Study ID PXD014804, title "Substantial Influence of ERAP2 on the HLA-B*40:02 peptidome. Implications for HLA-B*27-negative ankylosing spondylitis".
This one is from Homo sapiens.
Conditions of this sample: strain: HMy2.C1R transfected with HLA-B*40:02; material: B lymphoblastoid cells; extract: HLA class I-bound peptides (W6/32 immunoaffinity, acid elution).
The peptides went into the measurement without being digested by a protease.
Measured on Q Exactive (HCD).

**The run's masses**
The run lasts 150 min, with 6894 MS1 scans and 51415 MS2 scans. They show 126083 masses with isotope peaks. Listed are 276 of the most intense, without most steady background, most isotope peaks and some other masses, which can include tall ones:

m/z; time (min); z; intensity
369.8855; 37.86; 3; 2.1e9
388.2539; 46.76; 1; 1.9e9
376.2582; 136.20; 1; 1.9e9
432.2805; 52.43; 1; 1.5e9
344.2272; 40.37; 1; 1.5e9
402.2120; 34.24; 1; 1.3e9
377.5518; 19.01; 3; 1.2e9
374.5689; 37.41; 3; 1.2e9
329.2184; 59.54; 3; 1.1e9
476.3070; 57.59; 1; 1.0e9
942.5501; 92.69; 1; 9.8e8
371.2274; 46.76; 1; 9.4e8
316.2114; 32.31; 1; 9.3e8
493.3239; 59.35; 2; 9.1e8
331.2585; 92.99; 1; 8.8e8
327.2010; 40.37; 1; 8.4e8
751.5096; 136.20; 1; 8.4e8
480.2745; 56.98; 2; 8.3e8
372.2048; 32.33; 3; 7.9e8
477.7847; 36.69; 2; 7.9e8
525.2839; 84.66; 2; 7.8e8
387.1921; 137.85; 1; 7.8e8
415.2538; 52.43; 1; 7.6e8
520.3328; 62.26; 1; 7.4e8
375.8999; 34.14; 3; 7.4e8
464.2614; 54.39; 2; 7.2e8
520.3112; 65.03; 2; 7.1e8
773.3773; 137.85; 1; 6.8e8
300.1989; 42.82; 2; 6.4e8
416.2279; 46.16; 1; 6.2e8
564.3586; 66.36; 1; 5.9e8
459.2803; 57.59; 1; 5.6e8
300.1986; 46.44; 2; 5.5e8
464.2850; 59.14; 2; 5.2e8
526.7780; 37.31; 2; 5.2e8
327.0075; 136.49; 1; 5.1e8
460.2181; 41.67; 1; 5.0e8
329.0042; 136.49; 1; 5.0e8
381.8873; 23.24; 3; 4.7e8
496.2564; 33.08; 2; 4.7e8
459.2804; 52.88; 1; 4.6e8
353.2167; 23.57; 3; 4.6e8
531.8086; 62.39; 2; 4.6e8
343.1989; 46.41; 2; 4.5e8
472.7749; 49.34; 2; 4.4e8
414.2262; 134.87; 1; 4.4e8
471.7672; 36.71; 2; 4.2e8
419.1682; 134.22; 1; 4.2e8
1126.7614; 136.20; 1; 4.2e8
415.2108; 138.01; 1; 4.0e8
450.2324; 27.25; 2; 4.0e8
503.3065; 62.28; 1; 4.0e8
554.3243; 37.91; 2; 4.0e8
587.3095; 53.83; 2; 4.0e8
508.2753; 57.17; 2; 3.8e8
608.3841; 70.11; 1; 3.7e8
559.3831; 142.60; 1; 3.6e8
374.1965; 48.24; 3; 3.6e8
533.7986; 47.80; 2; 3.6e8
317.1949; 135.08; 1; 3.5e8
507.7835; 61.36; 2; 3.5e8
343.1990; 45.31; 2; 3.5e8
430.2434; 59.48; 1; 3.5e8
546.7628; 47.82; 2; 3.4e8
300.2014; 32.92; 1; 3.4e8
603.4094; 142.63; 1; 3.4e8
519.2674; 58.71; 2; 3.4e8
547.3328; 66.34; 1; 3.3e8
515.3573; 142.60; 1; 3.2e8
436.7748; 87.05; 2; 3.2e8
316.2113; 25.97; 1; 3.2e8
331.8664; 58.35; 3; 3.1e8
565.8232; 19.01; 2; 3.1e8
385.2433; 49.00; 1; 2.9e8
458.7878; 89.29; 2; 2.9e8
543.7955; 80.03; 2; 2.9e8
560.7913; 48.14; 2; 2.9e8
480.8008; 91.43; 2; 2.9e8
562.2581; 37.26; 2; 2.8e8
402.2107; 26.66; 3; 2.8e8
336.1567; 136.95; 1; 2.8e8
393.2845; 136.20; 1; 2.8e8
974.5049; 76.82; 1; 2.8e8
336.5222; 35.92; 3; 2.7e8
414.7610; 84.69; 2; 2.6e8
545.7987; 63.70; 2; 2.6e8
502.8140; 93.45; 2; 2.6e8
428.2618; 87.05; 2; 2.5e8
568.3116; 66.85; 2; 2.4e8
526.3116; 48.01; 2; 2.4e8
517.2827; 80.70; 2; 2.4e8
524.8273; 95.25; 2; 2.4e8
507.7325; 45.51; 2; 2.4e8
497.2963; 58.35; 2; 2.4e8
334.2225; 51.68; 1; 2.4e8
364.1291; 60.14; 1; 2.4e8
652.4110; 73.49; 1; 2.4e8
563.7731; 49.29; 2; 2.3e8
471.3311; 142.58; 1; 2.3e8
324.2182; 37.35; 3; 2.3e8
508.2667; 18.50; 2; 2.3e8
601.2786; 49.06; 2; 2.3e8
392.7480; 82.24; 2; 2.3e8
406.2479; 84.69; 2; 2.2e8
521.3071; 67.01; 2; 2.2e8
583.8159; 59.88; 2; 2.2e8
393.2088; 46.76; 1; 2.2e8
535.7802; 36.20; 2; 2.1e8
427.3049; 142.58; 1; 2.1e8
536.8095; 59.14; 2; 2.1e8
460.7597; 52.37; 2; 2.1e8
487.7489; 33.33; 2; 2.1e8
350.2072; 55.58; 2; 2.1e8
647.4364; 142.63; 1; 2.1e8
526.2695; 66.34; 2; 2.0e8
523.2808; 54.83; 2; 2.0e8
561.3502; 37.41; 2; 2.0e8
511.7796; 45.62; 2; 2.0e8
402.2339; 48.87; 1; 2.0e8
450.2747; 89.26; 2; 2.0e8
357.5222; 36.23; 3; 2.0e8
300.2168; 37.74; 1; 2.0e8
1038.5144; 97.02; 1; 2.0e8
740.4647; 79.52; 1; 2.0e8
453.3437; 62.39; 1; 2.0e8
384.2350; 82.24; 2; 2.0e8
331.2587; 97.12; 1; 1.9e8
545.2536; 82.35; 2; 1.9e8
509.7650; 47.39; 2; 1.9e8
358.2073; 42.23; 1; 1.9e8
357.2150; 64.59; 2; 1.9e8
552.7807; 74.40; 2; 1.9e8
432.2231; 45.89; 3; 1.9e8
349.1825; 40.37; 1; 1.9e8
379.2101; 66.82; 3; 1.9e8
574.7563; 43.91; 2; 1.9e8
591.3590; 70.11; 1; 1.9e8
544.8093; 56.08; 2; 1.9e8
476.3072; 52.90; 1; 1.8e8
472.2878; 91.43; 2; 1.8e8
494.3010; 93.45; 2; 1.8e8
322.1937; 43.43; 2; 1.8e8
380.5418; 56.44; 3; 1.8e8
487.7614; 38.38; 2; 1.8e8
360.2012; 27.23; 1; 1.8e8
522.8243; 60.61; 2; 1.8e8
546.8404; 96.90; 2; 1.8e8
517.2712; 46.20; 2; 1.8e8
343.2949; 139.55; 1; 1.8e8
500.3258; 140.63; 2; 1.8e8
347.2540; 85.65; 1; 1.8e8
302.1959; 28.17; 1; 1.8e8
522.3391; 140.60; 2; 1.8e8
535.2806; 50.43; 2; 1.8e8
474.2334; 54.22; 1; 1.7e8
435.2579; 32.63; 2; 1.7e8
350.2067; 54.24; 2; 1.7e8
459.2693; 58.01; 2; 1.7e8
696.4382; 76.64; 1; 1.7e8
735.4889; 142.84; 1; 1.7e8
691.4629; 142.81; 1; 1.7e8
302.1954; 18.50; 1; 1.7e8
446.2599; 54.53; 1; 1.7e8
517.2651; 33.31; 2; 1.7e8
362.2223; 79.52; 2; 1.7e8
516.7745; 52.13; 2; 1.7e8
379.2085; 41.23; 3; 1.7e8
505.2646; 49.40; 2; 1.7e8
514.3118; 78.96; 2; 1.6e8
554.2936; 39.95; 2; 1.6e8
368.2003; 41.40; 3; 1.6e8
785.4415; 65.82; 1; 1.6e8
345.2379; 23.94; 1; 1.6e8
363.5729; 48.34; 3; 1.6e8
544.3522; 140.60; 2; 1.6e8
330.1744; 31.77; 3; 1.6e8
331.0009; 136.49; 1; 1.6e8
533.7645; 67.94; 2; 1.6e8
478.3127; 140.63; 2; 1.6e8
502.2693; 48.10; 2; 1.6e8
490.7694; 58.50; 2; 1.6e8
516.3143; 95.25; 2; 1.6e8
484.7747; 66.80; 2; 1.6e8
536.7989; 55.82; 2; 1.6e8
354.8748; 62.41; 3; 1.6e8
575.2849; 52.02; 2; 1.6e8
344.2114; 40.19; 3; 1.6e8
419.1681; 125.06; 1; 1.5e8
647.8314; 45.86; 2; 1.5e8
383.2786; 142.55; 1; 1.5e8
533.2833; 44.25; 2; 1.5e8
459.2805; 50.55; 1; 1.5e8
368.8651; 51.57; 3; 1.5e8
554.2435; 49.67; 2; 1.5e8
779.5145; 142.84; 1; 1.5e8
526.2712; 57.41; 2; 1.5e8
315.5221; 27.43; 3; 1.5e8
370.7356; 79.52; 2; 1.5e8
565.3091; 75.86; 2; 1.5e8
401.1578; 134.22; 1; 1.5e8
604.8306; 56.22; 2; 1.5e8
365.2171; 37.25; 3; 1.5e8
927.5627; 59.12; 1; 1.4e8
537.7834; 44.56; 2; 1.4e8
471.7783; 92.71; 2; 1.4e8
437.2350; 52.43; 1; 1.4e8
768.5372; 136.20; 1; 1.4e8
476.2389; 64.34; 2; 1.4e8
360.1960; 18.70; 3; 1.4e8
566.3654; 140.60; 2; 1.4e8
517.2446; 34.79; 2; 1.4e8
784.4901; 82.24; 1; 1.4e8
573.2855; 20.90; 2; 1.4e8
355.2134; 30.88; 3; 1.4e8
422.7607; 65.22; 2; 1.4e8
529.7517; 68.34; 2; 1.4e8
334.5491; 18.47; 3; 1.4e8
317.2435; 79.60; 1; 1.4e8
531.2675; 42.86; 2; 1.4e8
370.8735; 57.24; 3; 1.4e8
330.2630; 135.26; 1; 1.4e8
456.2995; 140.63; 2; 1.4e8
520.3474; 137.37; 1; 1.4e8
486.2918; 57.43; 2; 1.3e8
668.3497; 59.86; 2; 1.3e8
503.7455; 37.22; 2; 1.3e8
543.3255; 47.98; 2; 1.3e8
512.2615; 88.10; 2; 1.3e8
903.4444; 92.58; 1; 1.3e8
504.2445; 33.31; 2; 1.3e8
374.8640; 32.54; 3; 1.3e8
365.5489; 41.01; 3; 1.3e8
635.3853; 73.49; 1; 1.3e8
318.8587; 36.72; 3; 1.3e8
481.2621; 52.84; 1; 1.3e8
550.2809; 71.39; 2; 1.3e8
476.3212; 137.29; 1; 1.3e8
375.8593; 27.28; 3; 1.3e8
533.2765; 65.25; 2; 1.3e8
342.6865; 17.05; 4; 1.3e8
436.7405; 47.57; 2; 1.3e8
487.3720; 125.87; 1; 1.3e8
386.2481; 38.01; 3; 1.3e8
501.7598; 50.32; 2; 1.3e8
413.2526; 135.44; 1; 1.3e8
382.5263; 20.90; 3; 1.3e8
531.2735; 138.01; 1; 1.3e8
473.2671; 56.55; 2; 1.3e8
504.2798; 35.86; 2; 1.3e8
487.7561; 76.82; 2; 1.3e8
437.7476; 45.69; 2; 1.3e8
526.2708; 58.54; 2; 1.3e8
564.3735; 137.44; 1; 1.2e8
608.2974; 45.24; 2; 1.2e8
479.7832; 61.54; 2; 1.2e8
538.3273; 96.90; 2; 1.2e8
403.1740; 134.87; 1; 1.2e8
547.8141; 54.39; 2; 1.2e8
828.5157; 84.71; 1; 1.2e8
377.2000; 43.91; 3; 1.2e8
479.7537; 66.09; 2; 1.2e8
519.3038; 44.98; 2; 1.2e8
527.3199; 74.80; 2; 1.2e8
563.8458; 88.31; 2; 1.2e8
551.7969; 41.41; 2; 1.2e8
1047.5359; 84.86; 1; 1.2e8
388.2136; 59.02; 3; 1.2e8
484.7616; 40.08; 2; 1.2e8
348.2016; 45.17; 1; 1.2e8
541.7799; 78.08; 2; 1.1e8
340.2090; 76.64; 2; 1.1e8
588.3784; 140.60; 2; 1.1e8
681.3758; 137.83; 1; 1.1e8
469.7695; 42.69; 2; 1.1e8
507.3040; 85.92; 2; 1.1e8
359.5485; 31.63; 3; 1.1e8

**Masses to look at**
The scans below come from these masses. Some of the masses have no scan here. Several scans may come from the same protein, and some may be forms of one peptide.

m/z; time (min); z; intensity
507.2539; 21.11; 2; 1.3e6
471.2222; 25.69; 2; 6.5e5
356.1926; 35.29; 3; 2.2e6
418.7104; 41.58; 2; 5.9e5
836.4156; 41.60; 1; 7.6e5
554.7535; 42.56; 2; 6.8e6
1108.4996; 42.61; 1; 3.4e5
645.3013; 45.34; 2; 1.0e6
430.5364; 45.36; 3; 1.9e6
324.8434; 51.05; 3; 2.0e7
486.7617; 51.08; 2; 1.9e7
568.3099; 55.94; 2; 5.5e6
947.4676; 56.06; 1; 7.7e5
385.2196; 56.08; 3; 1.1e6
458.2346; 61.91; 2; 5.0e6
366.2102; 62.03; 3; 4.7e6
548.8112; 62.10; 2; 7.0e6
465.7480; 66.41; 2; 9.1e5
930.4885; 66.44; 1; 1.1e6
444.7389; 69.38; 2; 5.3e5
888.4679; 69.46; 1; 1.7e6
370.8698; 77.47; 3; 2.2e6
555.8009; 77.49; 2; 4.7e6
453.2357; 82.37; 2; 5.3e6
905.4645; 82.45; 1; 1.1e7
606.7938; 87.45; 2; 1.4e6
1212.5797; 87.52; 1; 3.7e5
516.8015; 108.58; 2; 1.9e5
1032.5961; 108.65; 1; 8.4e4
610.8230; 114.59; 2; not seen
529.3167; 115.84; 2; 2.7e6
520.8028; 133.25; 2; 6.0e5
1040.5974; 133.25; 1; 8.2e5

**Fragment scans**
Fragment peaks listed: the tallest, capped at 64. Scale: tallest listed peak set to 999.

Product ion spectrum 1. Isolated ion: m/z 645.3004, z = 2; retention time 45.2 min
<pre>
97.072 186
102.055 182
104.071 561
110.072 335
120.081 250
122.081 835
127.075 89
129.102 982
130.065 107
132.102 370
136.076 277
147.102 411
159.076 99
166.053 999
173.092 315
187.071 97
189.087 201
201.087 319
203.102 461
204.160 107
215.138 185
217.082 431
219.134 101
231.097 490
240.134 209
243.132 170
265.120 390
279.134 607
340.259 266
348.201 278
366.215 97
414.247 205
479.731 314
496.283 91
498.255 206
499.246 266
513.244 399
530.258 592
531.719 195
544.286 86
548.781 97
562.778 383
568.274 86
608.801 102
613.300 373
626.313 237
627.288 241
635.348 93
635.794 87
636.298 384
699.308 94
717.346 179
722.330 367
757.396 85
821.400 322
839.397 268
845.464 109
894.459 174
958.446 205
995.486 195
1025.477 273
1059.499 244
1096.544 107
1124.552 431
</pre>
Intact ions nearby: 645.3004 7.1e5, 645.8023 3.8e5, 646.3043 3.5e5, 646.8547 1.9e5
Best match: TETHVRDWVM[+15.9949]
Conf.: 99%
Alternatives: none
Source protein: Protein C-ets-1 (ETS1, P14921)
Ion assignments:
166.053,y1
530.258,y8^2+
231.097,b2
203.102,a2
1124.552,b9
513.244,b8^2+
265.120,y2
636.298,prec-H2O^2+
562.778,b9^2+
613.300,prec-CH4SO^2+
722.330,y5
110.072,H immonium
821.400,y6
479.731,y7^2+
1025.477,b8
839.397,b7
1059.499,y8
498.255,y8-CH4SO^2+
958.446,y7
102.055,E immonium
894.459,y7-CH4SO
568.274,b5
757.396,y6-CH4SO

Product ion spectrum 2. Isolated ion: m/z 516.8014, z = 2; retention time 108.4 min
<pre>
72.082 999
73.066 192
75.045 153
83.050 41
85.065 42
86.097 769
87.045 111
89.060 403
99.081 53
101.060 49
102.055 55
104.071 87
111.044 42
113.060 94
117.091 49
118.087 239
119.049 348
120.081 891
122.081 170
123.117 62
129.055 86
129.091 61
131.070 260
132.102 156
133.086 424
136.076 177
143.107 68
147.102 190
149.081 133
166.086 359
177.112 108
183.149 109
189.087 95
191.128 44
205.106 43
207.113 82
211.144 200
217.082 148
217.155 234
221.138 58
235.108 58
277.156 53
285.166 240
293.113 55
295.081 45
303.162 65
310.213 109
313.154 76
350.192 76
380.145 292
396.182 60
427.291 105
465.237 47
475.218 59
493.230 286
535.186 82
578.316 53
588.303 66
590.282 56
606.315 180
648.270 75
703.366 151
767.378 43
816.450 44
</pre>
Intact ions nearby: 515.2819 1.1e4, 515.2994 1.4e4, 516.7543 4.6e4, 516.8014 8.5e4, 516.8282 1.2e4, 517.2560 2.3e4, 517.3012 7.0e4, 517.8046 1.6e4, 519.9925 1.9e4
Best match: SEYLIPIVV
Conf.: 99%
Alternatives: none
Source protein: Putative serine/threonine-protein phosphatase 4 regulatory subunit 1-like (PPP4R1L, Q9P1A2)
Ion assignments:
72.082,V immonium
86.097,L/I immonium
380.145,b3
493.230,b4
118.087,y1
217.155,y2
606.315,b5
136.076,Y immonium
703.366,b6
217.082,b2
310.213,int PIV
427.291,y4
189.087,a2
588.303,b5-H2O
475.218,b4-H2O
102.055,E immonium
578.316,a5
465.237,a4
816.450,b7

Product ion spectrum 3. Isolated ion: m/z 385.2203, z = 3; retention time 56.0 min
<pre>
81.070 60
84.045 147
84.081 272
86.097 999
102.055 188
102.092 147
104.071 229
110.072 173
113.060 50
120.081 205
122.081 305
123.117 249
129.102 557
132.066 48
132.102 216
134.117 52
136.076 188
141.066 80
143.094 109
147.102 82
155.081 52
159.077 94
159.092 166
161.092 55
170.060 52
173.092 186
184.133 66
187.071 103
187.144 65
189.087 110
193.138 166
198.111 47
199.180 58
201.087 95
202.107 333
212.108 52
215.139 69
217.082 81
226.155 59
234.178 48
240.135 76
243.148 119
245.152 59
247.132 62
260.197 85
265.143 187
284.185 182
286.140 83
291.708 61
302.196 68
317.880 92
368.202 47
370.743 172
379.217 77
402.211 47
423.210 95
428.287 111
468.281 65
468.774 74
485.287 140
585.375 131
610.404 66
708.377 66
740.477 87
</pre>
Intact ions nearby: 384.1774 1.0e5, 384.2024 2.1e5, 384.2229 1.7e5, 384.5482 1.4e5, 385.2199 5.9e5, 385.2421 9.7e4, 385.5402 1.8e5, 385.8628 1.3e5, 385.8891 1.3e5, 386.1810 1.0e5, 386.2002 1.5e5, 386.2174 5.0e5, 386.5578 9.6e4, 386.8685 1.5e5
Best match: REHTLAWKL
Conf.: 90%
Alternatives: none
Source protein: Trifunctional purine biosynthetic protein adenosine-3 (GART, P22102)
Ion assignments:
86.097,L/I immonium
84.081,K-NH3 immonium
132.102,y1
102.055,E immonium
110.072,H immonium
159.092,W immonium
84.045,E-H2O immonium
423.210,b3
260.197,y2
379.217,prec-H2O^3+
708.377,b6
212.108,b3^2+

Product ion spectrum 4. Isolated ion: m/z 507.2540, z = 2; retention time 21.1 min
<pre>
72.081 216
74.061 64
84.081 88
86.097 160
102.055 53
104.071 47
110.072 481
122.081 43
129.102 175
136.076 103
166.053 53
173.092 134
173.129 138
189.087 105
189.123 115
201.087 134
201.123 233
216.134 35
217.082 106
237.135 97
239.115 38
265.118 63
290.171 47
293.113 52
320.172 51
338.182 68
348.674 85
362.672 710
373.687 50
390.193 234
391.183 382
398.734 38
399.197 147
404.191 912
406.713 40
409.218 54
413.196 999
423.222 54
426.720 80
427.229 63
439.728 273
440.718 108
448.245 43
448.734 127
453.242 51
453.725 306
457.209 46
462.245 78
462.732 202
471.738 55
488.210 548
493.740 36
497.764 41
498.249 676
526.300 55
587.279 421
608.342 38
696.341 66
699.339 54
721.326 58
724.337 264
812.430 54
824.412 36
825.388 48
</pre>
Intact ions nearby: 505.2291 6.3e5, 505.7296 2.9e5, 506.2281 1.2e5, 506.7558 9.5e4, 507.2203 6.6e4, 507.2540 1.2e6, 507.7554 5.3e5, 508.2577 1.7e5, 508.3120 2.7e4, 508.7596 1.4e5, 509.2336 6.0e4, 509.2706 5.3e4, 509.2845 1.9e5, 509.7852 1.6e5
Best match: RDTDVHTVA
Conf.: 99%
Alternatives: none
Source protein: Rho GTPase-activating protein 25 (ARHGAP25, P42331)
Ion assignments:
413.196,b7^2+
404.191,b7-H2O^2+
362.672,b6^2+
498.249,prec-H2O^2+
488.210,b4
110.072,H immonium
587.279,b5
453.725,b8-H2O^2+
724.337,b6
201.123,int TV
72.081,V immonium
462.732,b8^2+
173.129,int TV-CO
189.123,y2
217.082,int DT
189.087,int DT-CO
237.135,int VH
338.182,int VHT
696.341,a6
74.061,T immonium
427.229,y4
526.300,y5
409.218,y4-H2O
320.172,int VHT-H2O
825.388,b7
290.171,y3
239.115,int HT

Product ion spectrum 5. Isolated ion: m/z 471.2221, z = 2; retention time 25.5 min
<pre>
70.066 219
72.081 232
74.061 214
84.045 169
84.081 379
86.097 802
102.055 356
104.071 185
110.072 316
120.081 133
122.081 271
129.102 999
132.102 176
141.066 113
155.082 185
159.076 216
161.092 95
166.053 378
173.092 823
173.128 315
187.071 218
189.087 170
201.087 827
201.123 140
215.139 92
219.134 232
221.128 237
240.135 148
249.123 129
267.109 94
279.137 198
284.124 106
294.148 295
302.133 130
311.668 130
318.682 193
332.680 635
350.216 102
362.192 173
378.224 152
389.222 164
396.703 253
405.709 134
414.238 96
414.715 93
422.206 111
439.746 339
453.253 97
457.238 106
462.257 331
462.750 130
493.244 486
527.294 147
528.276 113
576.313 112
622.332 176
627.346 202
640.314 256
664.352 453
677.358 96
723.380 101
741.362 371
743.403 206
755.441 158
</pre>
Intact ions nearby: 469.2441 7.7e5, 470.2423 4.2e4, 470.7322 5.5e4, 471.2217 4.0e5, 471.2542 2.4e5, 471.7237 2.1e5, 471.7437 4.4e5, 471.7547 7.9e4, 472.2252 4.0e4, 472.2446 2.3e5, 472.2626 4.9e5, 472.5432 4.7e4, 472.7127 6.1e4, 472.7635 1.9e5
Best match: AETFAQKM[+15.9949]
Conf.: 99%
Alternatives: none
Source protein: Deoxyhypusine synthase (DHPS, P49366)
Ion assignments:
201.087,b2
173.092,a2
493.244,y4
84.081,K-NH3 immonium
166.053,y1
741.362,y6
102.055,E immonium
294.148,y2
640.314,y5
74.061,T immonium
84.045,E-H2O immonium
120.081,F immonium
302.133,b3
576.313,y5-CH4SO
422.206,y3
284.124,b3-H2O
677.358,y6-CH4SO
Apparently also in the isolation window: GEKVAHTSL [z=2] - y1 132.102, b2 187.071, y2 219.134, b4 414.238, y4 457.238, y5 528.276, b6 622.332, y6 627.346, b7 723.380, y7 755.441

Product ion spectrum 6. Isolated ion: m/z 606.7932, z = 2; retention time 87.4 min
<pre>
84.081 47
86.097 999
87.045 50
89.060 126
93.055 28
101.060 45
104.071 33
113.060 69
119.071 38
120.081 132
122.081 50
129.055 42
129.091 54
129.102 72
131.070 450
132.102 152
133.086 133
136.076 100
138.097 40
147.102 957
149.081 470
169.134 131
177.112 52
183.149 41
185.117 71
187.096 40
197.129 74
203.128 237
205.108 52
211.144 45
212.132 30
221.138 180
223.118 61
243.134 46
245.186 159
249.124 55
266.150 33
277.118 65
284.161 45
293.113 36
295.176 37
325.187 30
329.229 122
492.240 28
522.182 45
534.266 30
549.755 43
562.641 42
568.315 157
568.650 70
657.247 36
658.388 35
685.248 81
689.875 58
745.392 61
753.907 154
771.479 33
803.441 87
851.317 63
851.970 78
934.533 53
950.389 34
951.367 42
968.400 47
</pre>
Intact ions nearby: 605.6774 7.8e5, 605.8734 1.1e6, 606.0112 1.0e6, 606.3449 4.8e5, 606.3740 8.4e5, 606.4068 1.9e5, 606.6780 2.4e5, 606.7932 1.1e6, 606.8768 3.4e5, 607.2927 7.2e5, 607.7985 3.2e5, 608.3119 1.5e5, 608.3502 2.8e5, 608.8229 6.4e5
Best match: YENDYPSVIL
Conf.: 99%
Alternatives: none
Source protein: Protein C-ets-1 (ETS1, P14921)
Ion assignments:
86.097,L/I immonium
245.186,y2
132.102,y1
136.076,Y immonium
685.248,b5
851.317,b7-H2O
968.400,b8
522.182,b4
284.161,int PSV
951.367,b8-NH3
657.247,a5
293.113,b2
950.389,b8-H2O
266.150,int PSV-H2O

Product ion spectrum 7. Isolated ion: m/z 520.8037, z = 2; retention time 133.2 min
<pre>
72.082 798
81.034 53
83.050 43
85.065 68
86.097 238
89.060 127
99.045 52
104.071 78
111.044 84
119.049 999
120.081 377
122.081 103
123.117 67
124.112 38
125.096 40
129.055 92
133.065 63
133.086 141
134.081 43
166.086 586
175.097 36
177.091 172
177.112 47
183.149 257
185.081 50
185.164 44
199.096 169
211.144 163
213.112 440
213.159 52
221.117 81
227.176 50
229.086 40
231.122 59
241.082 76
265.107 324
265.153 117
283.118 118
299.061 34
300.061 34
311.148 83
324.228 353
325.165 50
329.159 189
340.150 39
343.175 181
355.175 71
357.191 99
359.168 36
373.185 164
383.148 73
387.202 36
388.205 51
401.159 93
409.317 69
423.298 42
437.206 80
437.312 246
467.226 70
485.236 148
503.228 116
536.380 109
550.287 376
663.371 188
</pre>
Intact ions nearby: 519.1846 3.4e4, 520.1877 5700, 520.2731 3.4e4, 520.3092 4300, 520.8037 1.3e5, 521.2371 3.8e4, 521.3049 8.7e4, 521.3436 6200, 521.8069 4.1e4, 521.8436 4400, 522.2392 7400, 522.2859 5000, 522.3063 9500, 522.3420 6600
Best match: [-17.0265]-QEVPIIIVF
Conf.: 98%
Alternatives: none
Source protein: DNA-directed RNA polymerase II subunit RPB2 (POLR2B, P30876)
Ion assignments:
72.082,V immonium
166.086,y1
120.081,F immonium
550.287,b5
324.228,int PII
437.312,int PIII
86.097,L/I immonium
663.371,b6
265.153,y2
536.380,int PIIIV
437.206,b4
241.082,b2
423.298,int VPII
340.150,b3

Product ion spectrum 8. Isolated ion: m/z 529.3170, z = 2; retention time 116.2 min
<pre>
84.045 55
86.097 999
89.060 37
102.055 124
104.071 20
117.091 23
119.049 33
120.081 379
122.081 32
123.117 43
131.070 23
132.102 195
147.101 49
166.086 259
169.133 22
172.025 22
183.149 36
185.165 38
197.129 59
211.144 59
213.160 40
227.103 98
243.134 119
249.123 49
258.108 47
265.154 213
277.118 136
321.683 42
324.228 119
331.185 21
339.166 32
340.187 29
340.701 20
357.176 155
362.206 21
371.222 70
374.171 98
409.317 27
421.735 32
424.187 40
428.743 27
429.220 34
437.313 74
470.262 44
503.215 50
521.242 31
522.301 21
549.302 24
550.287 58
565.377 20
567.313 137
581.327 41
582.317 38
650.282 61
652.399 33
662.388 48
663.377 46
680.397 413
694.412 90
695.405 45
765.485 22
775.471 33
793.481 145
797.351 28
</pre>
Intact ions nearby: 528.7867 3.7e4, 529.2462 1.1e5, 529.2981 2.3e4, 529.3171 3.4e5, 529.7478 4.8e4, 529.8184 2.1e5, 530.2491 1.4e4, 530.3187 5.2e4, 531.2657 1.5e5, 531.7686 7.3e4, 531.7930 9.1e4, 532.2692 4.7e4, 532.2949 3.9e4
Compared with scan 7, the neutral mass is about 17.03 Da heavier. The peaks in common include scan 7's y1 and y2. Shifted by that mass: scan 7's b2 to 258.108, b3 to 357.176, b5 to 567.313, b6 to 680.397.
Best match: QEVPIIIVF
Conf.: 99%
Alternatives: none
Source protein: DNA-directed RNA polymerase II subunit RPB2 (POLR2B, P30876)
Ion assignments:
86.097,L/I immonium
680.397,b6
120.081,F immonium
166.086,y1
265.154,y2
357.176,b3
793.481,b7
567.313,b5
102.055,E immonium
324.228,int PII
437.313,int PIII
197.129,int VP
211.144,int PI
550.287,b5-NH3
84.045,E-H2O immonium
662.388,b6-H2O
258.108,b2
213.160,int IV
185.165,int IV-CO
183.149,int PI-CO
652.399,a6
775.471,b7-H2O
339.166,b3-H2O
549.302,b5-H2O
765.485,a7
169.133,int VP-CO

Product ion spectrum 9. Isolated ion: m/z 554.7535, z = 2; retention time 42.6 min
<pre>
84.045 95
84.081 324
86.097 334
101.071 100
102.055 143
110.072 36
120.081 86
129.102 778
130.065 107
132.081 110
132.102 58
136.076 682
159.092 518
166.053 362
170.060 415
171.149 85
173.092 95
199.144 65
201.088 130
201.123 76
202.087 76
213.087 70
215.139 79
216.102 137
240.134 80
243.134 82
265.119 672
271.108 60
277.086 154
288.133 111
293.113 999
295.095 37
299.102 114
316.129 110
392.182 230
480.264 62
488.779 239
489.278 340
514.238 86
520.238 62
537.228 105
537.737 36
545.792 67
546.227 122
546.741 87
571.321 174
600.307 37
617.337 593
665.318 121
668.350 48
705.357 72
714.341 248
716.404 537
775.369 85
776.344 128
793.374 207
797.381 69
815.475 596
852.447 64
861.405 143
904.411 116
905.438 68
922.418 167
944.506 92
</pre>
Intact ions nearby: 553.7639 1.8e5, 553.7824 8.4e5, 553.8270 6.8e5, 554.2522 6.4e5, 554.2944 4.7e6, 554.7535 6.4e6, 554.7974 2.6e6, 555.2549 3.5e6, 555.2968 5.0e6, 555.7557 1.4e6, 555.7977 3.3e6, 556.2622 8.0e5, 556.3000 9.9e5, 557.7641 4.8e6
Best match: WEQKLEEM[+15.9949]
Conf.: 99%
Alternatives: none
Source protein: Hsp90 co-chaperone Cdc37 (CDC37, Q16543)
Ion assignments:
159.092,W immonium
166.053,y1
86.097,L/I immonium
84.081,K-NH3 immonium
793.374,y6
922.418,y7
277.086,y2-H2O
102.055,E immonium
776.344,y6-NH3
665.318,y5
904.411,y7-H2O
288.133,a2
316.129,b2
537.228,y4
101.071,Q immonium
84.045,E-H2O immonium
775.369,y6-H2O
797.381,b6-NH3
295.095,y2

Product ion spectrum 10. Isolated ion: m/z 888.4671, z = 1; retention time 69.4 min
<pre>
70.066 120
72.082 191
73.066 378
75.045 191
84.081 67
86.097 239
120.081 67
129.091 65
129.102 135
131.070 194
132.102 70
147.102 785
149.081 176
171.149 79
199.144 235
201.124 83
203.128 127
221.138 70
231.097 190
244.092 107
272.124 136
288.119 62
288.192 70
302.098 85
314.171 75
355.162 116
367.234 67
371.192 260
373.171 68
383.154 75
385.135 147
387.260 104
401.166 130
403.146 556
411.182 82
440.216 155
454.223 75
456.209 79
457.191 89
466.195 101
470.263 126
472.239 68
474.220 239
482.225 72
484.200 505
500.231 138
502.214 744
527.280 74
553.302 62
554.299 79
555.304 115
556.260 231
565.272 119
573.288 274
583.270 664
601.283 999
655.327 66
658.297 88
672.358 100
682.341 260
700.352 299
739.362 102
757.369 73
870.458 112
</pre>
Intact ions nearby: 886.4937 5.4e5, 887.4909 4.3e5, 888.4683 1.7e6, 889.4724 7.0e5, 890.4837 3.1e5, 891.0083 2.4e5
Best match: TEGDVVVGI
Conf.: 99%
Alternatives: none
Source protein: Trifunctional purine biosynthetic protein adenosine-3 (GART, P22102)
Ion assignments:
601.283,b6
502.214,b5
583.270,b6-H2O
403.146,b4
484.200,b5-H2O
700.352,b7
573.288,a6
682.341,b7-H2O
371.192,int GDVV
474.220,a5
86.097,L/I immonium
199.144,int VV
72.082,V immonium
231.097,b2
385.135,b4-H2O
272.124,int GDV
401.166,int EGDV
870.458,prec-H2O
387.260,y4
739.362,b8-H2O
672.358,a7
302.098,int EGD
171.149,int VV-CO
314.171,int DVV
757.369,b8
288.192,y3
132.102,y1
288.119,b3

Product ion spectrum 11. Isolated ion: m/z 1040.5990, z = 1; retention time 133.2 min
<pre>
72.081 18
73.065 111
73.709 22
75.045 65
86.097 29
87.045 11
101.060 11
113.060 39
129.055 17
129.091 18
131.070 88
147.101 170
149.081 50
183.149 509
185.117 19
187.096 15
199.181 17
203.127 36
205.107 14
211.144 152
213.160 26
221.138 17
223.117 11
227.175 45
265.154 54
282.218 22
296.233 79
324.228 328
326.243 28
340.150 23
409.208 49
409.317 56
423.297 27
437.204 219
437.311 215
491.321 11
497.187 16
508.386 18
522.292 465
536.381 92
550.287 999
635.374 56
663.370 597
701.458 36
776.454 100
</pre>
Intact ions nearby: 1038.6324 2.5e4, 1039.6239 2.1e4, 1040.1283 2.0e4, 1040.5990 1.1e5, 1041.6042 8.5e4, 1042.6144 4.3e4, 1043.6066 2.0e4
Same neutral mass as scan 7, at another charge and at about the same time. The peaks in common include scan 7's b3, b4, b5, b6 and y2.
Best match: [-17.0265]-QEVPIIIVF
Conf.: 99%
Alternatives: none
Source protein: DNA-directed RNA polymerase II subunit RPB2 (POLR2B, P30876)
Ion assignments:
550.287,b5
663.370,b6
183.149,int PI-CO
522.292,a5
324.228,int PII
437.204,b4
437.311,int PIII
211.144,int PI
776.454,b7
536.381,int PIIIV
635.374,a6
265.154,y2
409.208,a4
227.175,int II
701.458,y6
86.097,L/I immonium
326.243,int IIV
423.297,int VPII
213.160,int IV
340.150,b3
72.081,V immonium
199.181,int II-CO
491.321,y4

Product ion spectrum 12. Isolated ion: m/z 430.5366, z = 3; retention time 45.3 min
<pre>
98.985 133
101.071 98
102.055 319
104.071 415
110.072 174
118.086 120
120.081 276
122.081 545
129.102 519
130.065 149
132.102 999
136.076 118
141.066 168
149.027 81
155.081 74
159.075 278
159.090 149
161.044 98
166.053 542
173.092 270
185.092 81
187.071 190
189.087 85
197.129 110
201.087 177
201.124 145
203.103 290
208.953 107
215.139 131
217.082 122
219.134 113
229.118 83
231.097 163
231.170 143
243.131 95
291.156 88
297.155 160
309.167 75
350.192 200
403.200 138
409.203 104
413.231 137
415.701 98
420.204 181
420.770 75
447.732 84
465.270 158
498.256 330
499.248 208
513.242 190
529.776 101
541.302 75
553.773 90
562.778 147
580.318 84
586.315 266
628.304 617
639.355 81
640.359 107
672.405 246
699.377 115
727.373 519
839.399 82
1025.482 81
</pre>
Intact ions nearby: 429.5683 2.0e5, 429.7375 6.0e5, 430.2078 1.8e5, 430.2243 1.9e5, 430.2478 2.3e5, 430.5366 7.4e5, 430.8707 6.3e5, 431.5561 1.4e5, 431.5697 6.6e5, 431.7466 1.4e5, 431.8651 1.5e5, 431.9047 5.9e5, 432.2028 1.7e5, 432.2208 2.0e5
Same neutral mass as scan 1, at another charge and at about the same time. Recurring here: scan 1's b2, b7, b8, b8^2+, b9^2+ and y1.
Best match: TETHVRDWVM[+15.9949]
Conf.: 90%
Alternatives: none
Source protein: Protein C-ets-1 (ETS1, P14921)
Ion assignments:
166.053,y1
102.055,E immonium
203.103,a2
513.242,b8^2+
420.204,b7^2+
110.072,H immonium
231.097,b2
159.090,W immonium
562.778,b9^2+
201.124,y2-CH4SO
409.203,prec-CH4SO^3+
553.773,b9-H2O^2+
839.399,b7
1025.482,b8

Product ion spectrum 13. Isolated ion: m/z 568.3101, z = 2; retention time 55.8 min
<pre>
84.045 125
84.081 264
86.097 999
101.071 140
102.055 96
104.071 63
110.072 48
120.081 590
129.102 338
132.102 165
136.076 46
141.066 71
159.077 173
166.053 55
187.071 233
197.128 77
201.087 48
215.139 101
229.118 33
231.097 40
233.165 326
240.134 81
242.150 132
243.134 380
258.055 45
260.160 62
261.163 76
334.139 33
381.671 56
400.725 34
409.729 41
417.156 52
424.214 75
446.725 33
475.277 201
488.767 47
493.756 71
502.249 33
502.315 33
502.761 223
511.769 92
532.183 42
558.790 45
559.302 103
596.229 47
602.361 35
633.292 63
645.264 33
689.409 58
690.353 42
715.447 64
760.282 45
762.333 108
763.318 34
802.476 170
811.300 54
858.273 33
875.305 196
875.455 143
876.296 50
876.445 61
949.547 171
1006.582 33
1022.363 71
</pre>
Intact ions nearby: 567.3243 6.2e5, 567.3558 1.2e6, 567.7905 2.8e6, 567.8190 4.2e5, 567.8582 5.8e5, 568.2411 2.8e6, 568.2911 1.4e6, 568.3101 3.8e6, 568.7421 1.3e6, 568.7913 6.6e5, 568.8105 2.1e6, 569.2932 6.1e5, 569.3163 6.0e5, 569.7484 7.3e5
Best match: GEFSLRGKEL
Conf.: 99%
Alternatives: none
Source protein: Deoxyhypusine synthase (DHPS, P49366)
Ion assignments:
86.097,L/I immonium
120.081,F immonium
243.134,y2-H2O
84.081,K-NH3 immonium
187.071,b2
502.761,b9^2+
475.277,y8^2+
159.077,a2
949.547,y8
802.476,y7
132.102,y1
84.045,E-H2O immonium
559.302,prec-H2O^2+
102.055,E immonium
493.756,b9-H2O^2+
715.447,y6
690.353,b6
602.361,y5
334.139,b3

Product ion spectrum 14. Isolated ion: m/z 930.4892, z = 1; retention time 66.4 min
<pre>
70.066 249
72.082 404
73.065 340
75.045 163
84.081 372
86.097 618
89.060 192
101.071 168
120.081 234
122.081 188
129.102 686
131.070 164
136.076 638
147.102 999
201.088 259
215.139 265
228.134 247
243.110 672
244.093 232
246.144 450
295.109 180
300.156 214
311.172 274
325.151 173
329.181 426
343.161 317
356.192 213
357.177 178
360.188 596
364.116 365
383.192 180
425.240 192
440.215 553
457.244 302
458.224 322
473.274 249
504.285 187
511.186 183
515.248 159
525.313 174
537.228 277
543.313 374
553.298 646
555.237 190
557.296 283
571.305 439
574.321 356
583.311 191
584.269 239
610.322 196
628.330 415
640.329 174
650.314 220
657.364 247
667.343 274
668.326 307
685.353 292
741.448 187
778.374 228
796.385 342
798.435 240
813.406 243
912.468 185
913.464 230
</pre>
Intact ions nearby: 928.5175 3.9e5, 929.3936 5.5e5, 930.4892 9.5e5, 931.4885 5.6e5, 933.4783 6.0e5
Best match: GEGITLNQV
Conf.: 99%
Alternatives: none
Source protein: Histone-lysine N-methyltransferase SUV39H1 (SUV39H1, O43463)
Ion assignments:
553.298,b6-H2O
86.097,L/I immonium
360.188,y3
440.215,b5-H2O
246.144,y2
571.305,b6
329.181,a4
72.082,V immonium
543.313,a6
574.321,y5
796.385,b8-NH3
458.224,b5
668.326,b7-NH3
457.244,int TLNQ
685.353,b7
557.296,y5-NH3
667.343,b7-H2O
473.274,y4
228.134,y2-H2O
813.406,b8
244.093,b3
913.464,prec-NH3
300.156,int EGI
356.192,int LNQ
912.468,prec-H2O
357.177,b4
101.071,Q immonium

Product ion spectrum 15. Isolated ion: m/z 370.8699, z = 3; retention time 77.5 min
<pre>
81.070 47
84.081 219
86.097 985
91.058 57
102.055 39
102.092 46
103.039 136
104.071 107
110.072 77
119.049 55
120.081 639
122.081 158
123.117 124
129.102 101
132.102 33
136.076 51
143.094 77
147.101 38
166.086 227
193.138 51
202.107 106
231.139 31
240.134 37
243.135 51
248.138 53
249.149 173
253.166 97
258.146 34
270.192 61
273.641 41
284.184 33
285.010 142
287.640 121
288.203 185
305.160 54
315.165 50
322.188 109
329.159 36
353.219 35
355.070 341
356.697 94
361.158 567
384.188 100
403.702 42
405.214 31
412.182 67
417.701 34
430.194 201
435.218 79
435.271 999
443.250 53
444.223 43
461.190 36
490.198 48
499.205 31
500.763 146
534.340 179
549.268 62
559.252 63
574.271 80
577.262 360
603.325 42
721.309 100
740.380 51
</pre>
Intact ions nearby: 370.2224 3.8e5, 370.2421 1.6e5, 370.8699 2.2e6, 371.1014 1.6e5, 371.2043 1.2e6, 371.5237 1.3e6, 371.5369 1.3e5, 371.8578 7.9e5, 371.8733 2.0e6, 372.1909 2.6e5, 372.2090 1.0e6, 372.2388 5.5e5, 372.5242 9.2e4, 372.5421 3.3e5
Best match: KEGDFVLRF
Conf.: 99%
Alternatives: none
Source protein: Calpain-1 catalytic subunit (CAPN1, P07384)
Ion assignments:
435.271,y3
86.097,L/I immonium
120.081,F immonium
577.262,b5
166.086,y1
84.081,K-NH3 immonium
430.194,b4
534.340,y4
322.188,y2
412.182,b4-H2O
559.252,b5-H2O
549.268,a5
270.192,int LR
305.160,y2-NH3
315.165,b3
102.055,E immonium
240.134,b2-H2O
258.146,b2

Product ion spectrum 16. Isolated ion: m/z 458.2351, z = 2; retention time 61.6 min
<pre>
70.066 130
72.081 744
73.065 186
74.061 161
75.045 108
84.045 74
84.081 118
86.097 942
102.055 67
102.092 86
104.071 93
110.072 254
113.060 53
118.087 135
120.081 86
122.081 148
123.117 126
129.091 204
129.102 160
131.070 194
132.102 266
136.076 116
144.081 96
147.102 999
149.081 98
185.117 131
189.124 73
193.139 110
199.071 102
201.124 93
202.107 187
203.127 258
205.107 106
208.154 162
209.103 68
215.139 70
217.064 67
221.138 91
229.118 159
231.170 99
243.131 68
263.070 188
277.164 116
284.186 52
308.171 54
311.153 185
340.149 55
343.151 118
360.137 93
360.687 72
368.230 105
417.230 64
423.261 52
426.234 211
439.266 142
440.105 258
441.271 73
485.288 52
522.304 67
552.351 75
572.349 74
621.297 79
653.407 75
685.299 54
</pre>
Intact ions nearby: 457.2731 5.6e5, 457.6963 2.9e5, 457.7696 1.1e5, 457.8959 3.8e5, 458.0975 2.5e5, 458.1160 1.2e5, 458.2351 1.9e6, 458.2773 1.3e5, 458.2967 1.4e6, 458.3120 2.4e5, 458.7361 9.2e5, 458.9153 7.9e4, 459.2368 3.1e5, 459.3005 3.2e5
Best match: M[+15.9949]DTLAHVL
Conf.: 99%
Alternatives: none
Source protein: DNA-directed RNA polymerase II subunit RPB2 (POLR2B, P30876)
Ion assignments:
86.097,L/I immonium
72.081,V immonium
132.102,y1
110.072,H immonium
426.234,prec-CH4SO^2+
263.070,b2
74.061,T immonium
439.266,y4
343.151,b6^2+
368.230,y3
199.071,b2-CH4SO
231.170,y2
621.297,b6-CH4SO
552.351,y5
685.299,b6
308.171,int AHV

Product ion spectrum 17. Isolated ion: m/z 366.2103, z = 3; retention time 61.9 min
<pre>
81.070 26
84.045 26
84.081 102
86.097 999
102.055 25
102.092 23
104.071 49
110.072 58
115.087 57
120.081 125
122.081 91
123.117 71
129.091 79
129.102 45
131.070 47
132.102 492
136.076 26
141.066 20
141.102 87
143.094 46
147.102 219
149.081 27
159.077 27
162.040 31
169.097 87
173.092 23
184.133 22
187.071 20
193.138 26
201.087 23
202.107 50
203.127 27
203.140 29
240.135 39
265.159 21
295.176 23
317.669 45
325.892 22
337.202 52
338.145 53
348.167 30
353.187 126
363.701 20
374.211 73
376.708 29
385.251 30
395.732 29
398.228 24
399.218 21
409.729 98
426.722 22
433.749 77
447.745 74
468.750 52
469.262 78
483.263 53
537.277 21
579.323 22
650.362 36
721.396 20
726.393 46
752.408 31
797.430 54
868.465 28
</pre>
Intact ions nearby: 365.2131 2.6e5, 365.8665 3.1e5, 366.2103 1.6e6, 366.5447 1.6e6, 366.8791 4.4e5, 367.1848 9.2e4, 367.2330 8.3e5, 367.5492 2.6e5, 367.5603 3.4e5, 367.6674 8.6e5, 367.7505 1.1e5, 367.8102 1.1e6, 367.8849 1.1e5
Best match: AEHKIFPAAL
Conf.: 98%
Alternatives: none
Source protein: Trifunctional purine biosynthetic protein adenosine-3 (GART, P22102)
Ion assignments:
86.097,L/I immonium
132.102,y1
120.081,F immonium
84.081,K-NH3 immonium
169.097,int PA
141.102,int PA-CO
447.745,b8^2+
110.072,H immonium
483.263,b9^2+
338.145,b3
726.393,b6
240.135,int PAA
203.140,y2
84.045,E-H2O immonium
102.055,E immonium
201.087,b2
173.092,a2
579.323,b5
363.701,b6^2+

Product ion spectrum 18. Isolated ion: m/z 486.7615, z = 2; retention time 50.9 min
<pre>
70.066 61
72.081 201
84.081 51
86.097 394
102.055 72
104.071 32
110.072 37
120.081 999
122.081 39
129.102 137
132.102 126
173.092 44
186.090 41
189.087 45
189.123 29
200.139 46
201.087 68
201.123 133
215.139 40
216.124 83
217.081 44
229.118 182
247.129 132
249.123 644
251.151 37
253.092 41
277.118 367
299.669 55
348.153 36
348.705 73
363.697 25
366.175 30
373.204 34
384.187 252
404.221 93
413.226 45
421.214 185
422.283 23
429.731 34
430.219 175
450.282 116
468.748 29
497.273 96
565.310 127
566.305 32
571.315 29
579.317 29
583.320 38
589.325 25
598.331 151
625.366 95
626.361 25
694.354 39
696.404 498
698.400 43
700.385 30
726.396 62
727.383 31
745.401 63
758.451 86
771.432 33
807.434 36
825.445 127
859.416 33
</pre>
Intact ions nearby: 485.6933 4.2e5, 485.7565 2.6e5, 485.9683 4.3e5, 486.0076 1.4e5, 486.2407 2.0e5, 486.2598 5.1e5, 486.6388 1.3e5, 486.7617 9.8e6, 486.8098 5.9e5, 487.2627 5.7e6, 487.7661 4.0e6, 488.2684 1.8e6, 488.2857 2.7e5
Best match: FEAKIHDL
Conf.: 99%
Alternatives: none
Source protein: Disks large homolog 1 (DLG1, Q12959) (or a close relative)
Ion assignments:
120.081,F immonium
249.123,a2
696.404,y6
86.097,L/I immonium
277.118,b2
384.187,y3
421.214,b7^2+
229.118,y2-H2O
247.129,y2
825.445,y7
132.102,y1
450.282,int AKIH
497.273,y4
625.366,y5
404.221,y7-H2O^2+
348.705,y6^2+
102.055,E immonium
201.087,int EA
726.396,b6
84.081,K-NH3 immonium
200.139,int AK
413.226,y7^2+
173.092,int EA-CO
698.400,a6
253.092,int HD
251.151,int IH
110.072,H immonium
807.434,y7-H2O
348.153,b3
366.175,y3-H2O
363.697,b6^2+

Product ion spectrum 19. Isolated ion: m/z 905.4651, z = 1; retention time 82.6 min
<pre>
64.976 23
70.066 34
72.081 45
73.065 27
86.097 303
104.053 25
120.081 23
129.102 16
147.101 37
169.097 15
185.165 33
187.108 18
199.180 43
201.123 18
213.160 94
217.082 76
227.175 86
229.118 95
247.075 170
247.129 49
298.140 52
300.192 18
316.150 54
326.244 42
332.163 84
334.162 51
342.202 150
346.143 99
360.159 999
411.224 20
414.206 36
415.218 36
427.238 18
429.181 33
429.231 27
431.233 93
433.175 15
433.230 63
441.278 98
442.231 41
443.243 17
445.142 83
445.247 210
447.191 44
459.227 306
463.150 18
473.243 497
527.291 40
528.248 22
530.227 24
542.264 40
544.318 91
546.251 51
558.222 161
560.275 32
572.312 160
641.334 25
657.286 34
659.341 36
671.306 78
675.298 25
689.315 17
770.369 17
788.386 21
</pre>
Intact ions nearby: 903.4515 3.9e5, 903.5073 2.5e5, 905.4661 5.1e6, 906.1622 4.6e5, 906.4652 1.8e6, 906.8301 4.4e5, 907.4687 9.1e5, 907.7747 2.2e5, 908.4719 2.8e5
Best match: MDIIVSEV
Conf.: 99%
Alternatives: none
Source protein: DNA-directed RNA polymerase II subunit RPB2 (POLR2B, P30876)
Ion assignments:
360.159,b3
473.243,b4
86.097,L/I immonium
445.247,a4
247.075,b2
572.312,b5
342.202,int DII
229.118,y2-H2O
213.160,int IV
544.318,a5
227.175,int II
332.163,a3
217.082,int SE
433.230,y4
316.150,y3-H2O
334.162,y3
247.129,y2
72.081,V immonium
199.180,int II-CO
326.244,int IIV
415.218,y4-H2O
659.341,b6
185.165,int IV-CO
429.231,int IVSE
104.053,M immonium
641.334,b6-H2O
788.386,b7
187.108,int VS
300.192,int IVS
770.369,b7-H2O
169.097,int VS-H2O

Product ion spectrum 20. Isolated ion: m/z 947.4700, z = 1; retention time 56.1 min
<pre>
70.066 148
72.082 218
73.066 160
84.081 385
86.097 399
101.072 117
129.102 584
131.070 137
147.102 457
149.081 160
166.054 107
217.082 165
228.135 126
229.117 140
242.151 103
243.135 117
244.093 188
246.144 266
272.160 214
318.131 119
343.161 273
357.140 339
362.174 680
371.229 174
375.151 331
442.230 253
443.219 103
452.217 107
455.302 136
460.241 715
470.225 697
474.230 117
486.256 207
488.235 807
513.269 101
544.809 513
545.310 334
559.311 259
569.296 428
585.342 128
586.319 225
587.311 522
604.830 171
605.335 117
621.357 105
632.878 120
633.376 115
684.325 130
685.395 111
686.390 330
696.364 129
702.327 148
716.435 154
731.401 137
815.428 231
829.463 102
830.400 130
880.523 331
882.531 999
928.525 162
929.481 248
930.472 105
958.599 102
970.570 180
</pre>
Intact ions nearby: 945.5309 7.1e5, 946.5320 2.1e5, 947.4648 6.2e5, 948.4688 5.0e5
Best match: SETGIVDQV
Conf.: 99%
Alternatives: none
Source protein: DNA-directed RNA polymerase II subunit RPB2 (POLR2B, P30876)
Ion assignments:
488.235,b5
460.241,y4
470.225,b5-H2O
587.311,b6
569.296,b6-H2O
86.097,L/I immonium
357.140,b4-H2O
375.151,b4
343.161,y3-H2O
246.144,y2
559.311,a6
442.230,y4-H2O
72.082,V immonium
272.160,int TGI
371.229,int TGIV
217.082,b2
702.327,b7
731.401,y7
830.400,b8
684.325,b7-H2O
228.135,y2-H2O
318.131,b3
101.072,Q immonium
443.219,y4-NH3

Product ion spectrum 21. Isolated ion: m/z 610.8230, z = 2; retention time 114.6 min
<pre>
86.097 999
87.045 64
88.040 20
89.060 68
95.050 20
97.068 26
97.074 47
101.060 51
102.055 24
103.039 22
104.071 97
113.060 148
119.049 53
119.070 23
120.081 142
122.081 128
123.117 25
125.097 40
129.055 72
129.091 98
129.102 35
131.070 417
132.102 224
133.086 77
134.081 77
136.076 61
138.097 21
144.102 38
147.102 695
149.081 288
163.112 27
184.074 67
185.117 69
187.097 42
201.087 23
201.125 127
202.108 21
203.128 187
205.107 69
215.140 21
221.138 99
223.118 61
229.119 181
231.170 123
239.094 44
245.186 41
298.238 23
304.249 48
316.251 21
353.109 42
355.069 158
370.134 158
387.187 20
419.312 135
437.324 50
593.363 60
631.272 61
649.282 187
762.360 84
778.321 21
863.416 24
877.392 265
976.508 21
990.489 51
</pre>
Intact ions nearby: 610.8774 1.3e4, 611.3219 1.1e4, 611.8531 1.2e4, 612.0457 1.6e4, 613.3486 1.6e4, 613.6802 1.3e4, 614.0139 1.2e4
Best match: VEFDSAIDLVL
Conf.: 95%
Alternatives: none
Source protein: Trifunctional purine biosynthetic protein adenosine-3 (GART, P22102)
Ion assignments:
86.097,L/I immonium
877.392,b8
132.102,y1
649.282,b6
229.119,b2
120.081,F immonium
201.125,a2
231.170,y2
762.360,b7
631.272,b6-H2O
102.055,E immonium
387.187,int DSAI
88.040,D immonium

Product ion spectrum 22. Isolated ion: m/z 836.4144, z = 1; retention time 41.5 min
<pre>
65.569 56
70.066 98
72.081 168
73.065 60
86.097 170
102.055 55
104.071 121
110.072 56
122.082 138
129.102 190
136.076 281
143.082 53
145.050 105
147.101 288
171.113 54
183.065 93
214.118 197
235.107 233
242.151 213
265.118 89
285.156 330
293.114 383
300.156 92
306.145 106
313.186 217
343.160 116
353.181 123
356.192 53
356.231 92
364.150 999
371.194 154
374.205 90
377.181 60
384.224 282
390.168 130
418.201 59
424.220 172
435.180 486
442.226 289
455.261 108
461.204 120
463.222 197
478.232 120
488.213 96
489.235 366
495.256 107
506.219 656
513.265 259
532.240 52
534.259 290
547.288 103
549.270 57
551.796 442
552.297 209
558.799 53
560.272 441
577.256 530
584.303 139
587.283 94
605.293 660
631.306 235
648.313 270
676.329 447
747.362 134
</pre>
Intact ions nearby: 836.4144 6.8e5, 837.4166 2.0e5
Best match: YEAVAAAAA
Conf.: 99%
Alternatives: none
Source protein: RNA-binding protein 4B (RBM4B, Q9BQ04) (or a close relative)
Ion assignments:
364.150,b3
605.293,b6
676.329,b7
293.114,b2
285.156,y4-H2O
534.259,b5
136.076,Y immonium
313.186,int AVAA
242.151,int AVA
214.118,y3-H2O
463.222,b4
72.081,V immonium
371.194,int EAVA
747.362,b8
587.283,b6-H2O
300.156,int EAV
374.205,y5
265.118,a2
102.055,E immonium
143.082,y2-H2O

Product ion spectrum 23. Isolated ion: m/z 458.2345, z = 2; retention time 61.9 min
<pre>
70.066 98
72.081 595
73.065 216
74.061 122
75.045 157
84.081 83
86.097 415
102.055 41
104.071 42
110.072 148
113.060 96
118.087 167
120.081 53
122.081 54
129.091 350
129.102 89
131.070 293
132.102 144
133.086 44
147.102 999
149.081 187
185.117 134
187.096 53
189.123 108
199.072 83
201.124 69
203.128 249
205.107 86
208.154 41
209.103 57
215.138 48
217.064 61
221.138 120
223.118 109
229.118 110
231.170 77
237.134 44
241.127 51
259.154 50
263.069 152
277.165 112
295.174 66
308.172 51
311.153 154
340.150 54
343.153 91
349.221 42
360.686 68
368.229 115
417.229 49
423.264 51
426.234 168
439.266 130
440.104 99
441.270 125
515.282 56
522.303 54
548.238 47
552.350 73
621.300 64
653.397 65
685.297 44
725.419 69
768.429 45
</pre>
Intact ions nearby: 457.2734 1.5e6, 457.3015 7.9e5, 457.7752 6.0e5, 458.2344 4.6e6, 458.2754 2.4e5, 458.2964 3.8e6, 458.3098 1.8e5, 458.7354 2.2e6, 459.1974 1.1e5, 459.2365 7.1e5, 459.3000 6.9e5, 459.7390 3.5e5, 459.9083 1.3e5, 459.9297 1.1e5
Same precursor as scan 16 and at about the same time. Shared peaks include that scan's b2, b6, b6^2+, y1, y2, y3, y4 and y5.
Best match: M[+15.9949]DTLAHVL
Conf.: 99%
Alternatives: none
Source protein: DNA-directed RNA polymerase II subunit RPB2 (POLR2B, P30876)
Ion assignments:
72.081,V immonium
86.097,L/I immonium
426.234,prec-CH4SO^2+
263.069,b2
110.072,H immonium
132.102,y1
439.266,y4
74.061,T immonium
368.229,y3
343.153,b6^2+
199.072,b2-CH4SO
231.170,y2
552.350,y5
653.397,y6
621.300,b6-CH4SO
308.172,int AHV
548.238,b5
768.429,y7
685.297,b6

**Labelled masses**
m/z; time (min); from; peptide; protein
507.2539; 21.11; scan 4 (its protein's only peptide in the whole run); RDTDVHTVA; ARHGAP25 (rests on one peptide)
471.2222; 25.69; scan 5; AETFAQKM[+15.9949]; DHPS
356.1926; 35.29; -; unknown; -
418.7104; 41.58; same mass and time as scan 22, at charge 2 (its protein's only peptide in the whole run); YEAVAAAAA; RBM4B (or a close relative) (rests on one peptide)
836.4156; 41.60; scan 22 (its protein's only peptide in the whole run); YEAVAAAAA; RBM4B (or a close relative) (rests on one peptide)
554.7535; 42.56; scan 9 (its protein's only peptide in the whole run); WEQKLEEM[+15.9949]; CDC37 (rests on one peptide)
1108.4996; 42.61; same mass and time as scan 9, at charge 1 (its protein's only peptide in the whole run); WEQKLEEM[+15.9949]; CDC37 (rests on one peptide)
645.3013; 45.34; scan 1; TETHVRDWVM[+15.9949]; ETS1
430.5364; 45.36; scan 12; TETHVRDWVM[+15.9949]; ETS1
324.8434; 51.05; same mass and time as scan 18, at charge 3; FEAKIHDL; DLG1 (or a close relative)
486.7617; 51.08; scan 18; FEAKIHDL; DLG1 (or a close relative)
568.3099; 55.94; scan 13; GEFSLRGKEL; DHPS
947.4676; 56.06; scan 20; SETGIVDQV; POLR2B
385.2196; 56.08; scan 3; REHTLAWKL; GART
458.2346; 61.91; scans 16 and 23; M[+15.9949]DTLAHVL; POLR2B
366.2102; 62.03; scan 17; AEHKIFPAAL; GART
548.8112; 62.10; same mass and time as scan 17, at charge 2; AEHKIFPAAL; GART
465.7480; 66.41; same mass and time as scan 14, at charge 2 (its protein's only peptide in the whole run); GEGITLNQV; SUV39H1 (rests on one peptide)
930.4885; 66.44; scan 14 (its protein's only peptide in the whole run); GEGITLNQV; SUV39H1 (rests on one peptide)
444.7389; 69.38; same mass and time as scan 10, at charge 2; TEGDVVVGI; GART
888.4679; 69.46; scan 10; TEGDVVVGI; GART
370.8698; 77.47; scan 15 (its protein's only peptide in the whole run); KEGDFVLRF; CAPN1 (rests on one peptide)
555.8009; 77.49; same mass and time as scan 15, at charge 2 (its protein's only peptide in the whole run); KEGDFVLRF; CAPN1 (rests on one peptide)
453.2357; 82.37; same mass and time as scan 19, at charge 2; MDIIVSEV; POLR2B
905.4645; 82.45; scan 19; MDIIVSEV; POLR2B
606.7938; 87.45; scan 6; YENDYPSVIL; ETS1
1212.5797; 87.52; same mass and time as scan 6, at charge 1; YENDYPSVIL; ETS1
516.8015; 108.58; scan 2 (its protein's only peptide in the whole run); SEYLIPIVV; PPP4R1L (rests on one peptide)
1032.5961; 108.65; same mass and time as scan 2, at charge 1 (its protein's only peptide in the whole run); SEYLIPIVV; PPP4R1L (rests on one peptide)
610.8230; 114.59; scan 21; VEFDSAIDLVL; GART
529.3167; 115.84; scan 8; QEVPIIIVF; POLR2B
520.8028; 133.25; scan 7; [-17.0265]-QEVPIIIVF; POLR2B
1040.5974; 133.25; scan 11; [-17.0265]-QEVPIIIVF; POLR2B

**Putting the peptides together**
- Scans 1, 6 and 12: 2 peptides of Protein C-ets-1 (ETS1, P14921). These scans cover residues 73-82 and 201-210 of its 441 residues.
- Scans 3, 10, 17 and 21: 4 peptides of Trifunctional purine biosynthetic protein adenosine-3 (GART, P22102). These scans cover residues 13-21, 606-614, 872-882 and 979-988 of its 1010 residues.
- Scans 5 and 13: 2 peptides of Deoxyhypusine synthase (DHPS, P49366). These scans cover residues 149-158 and 352-359 of its 369 residues.
- Scans 7, 8, 11, 16, 19, 20 and 23: 4 peptides of DNA-directed RNA polymerase II subunit RPB2 (POLR2B, P30876). These scans cover residues 265-273, 594-601, 744-751 and 899-907 of its 1174 residues.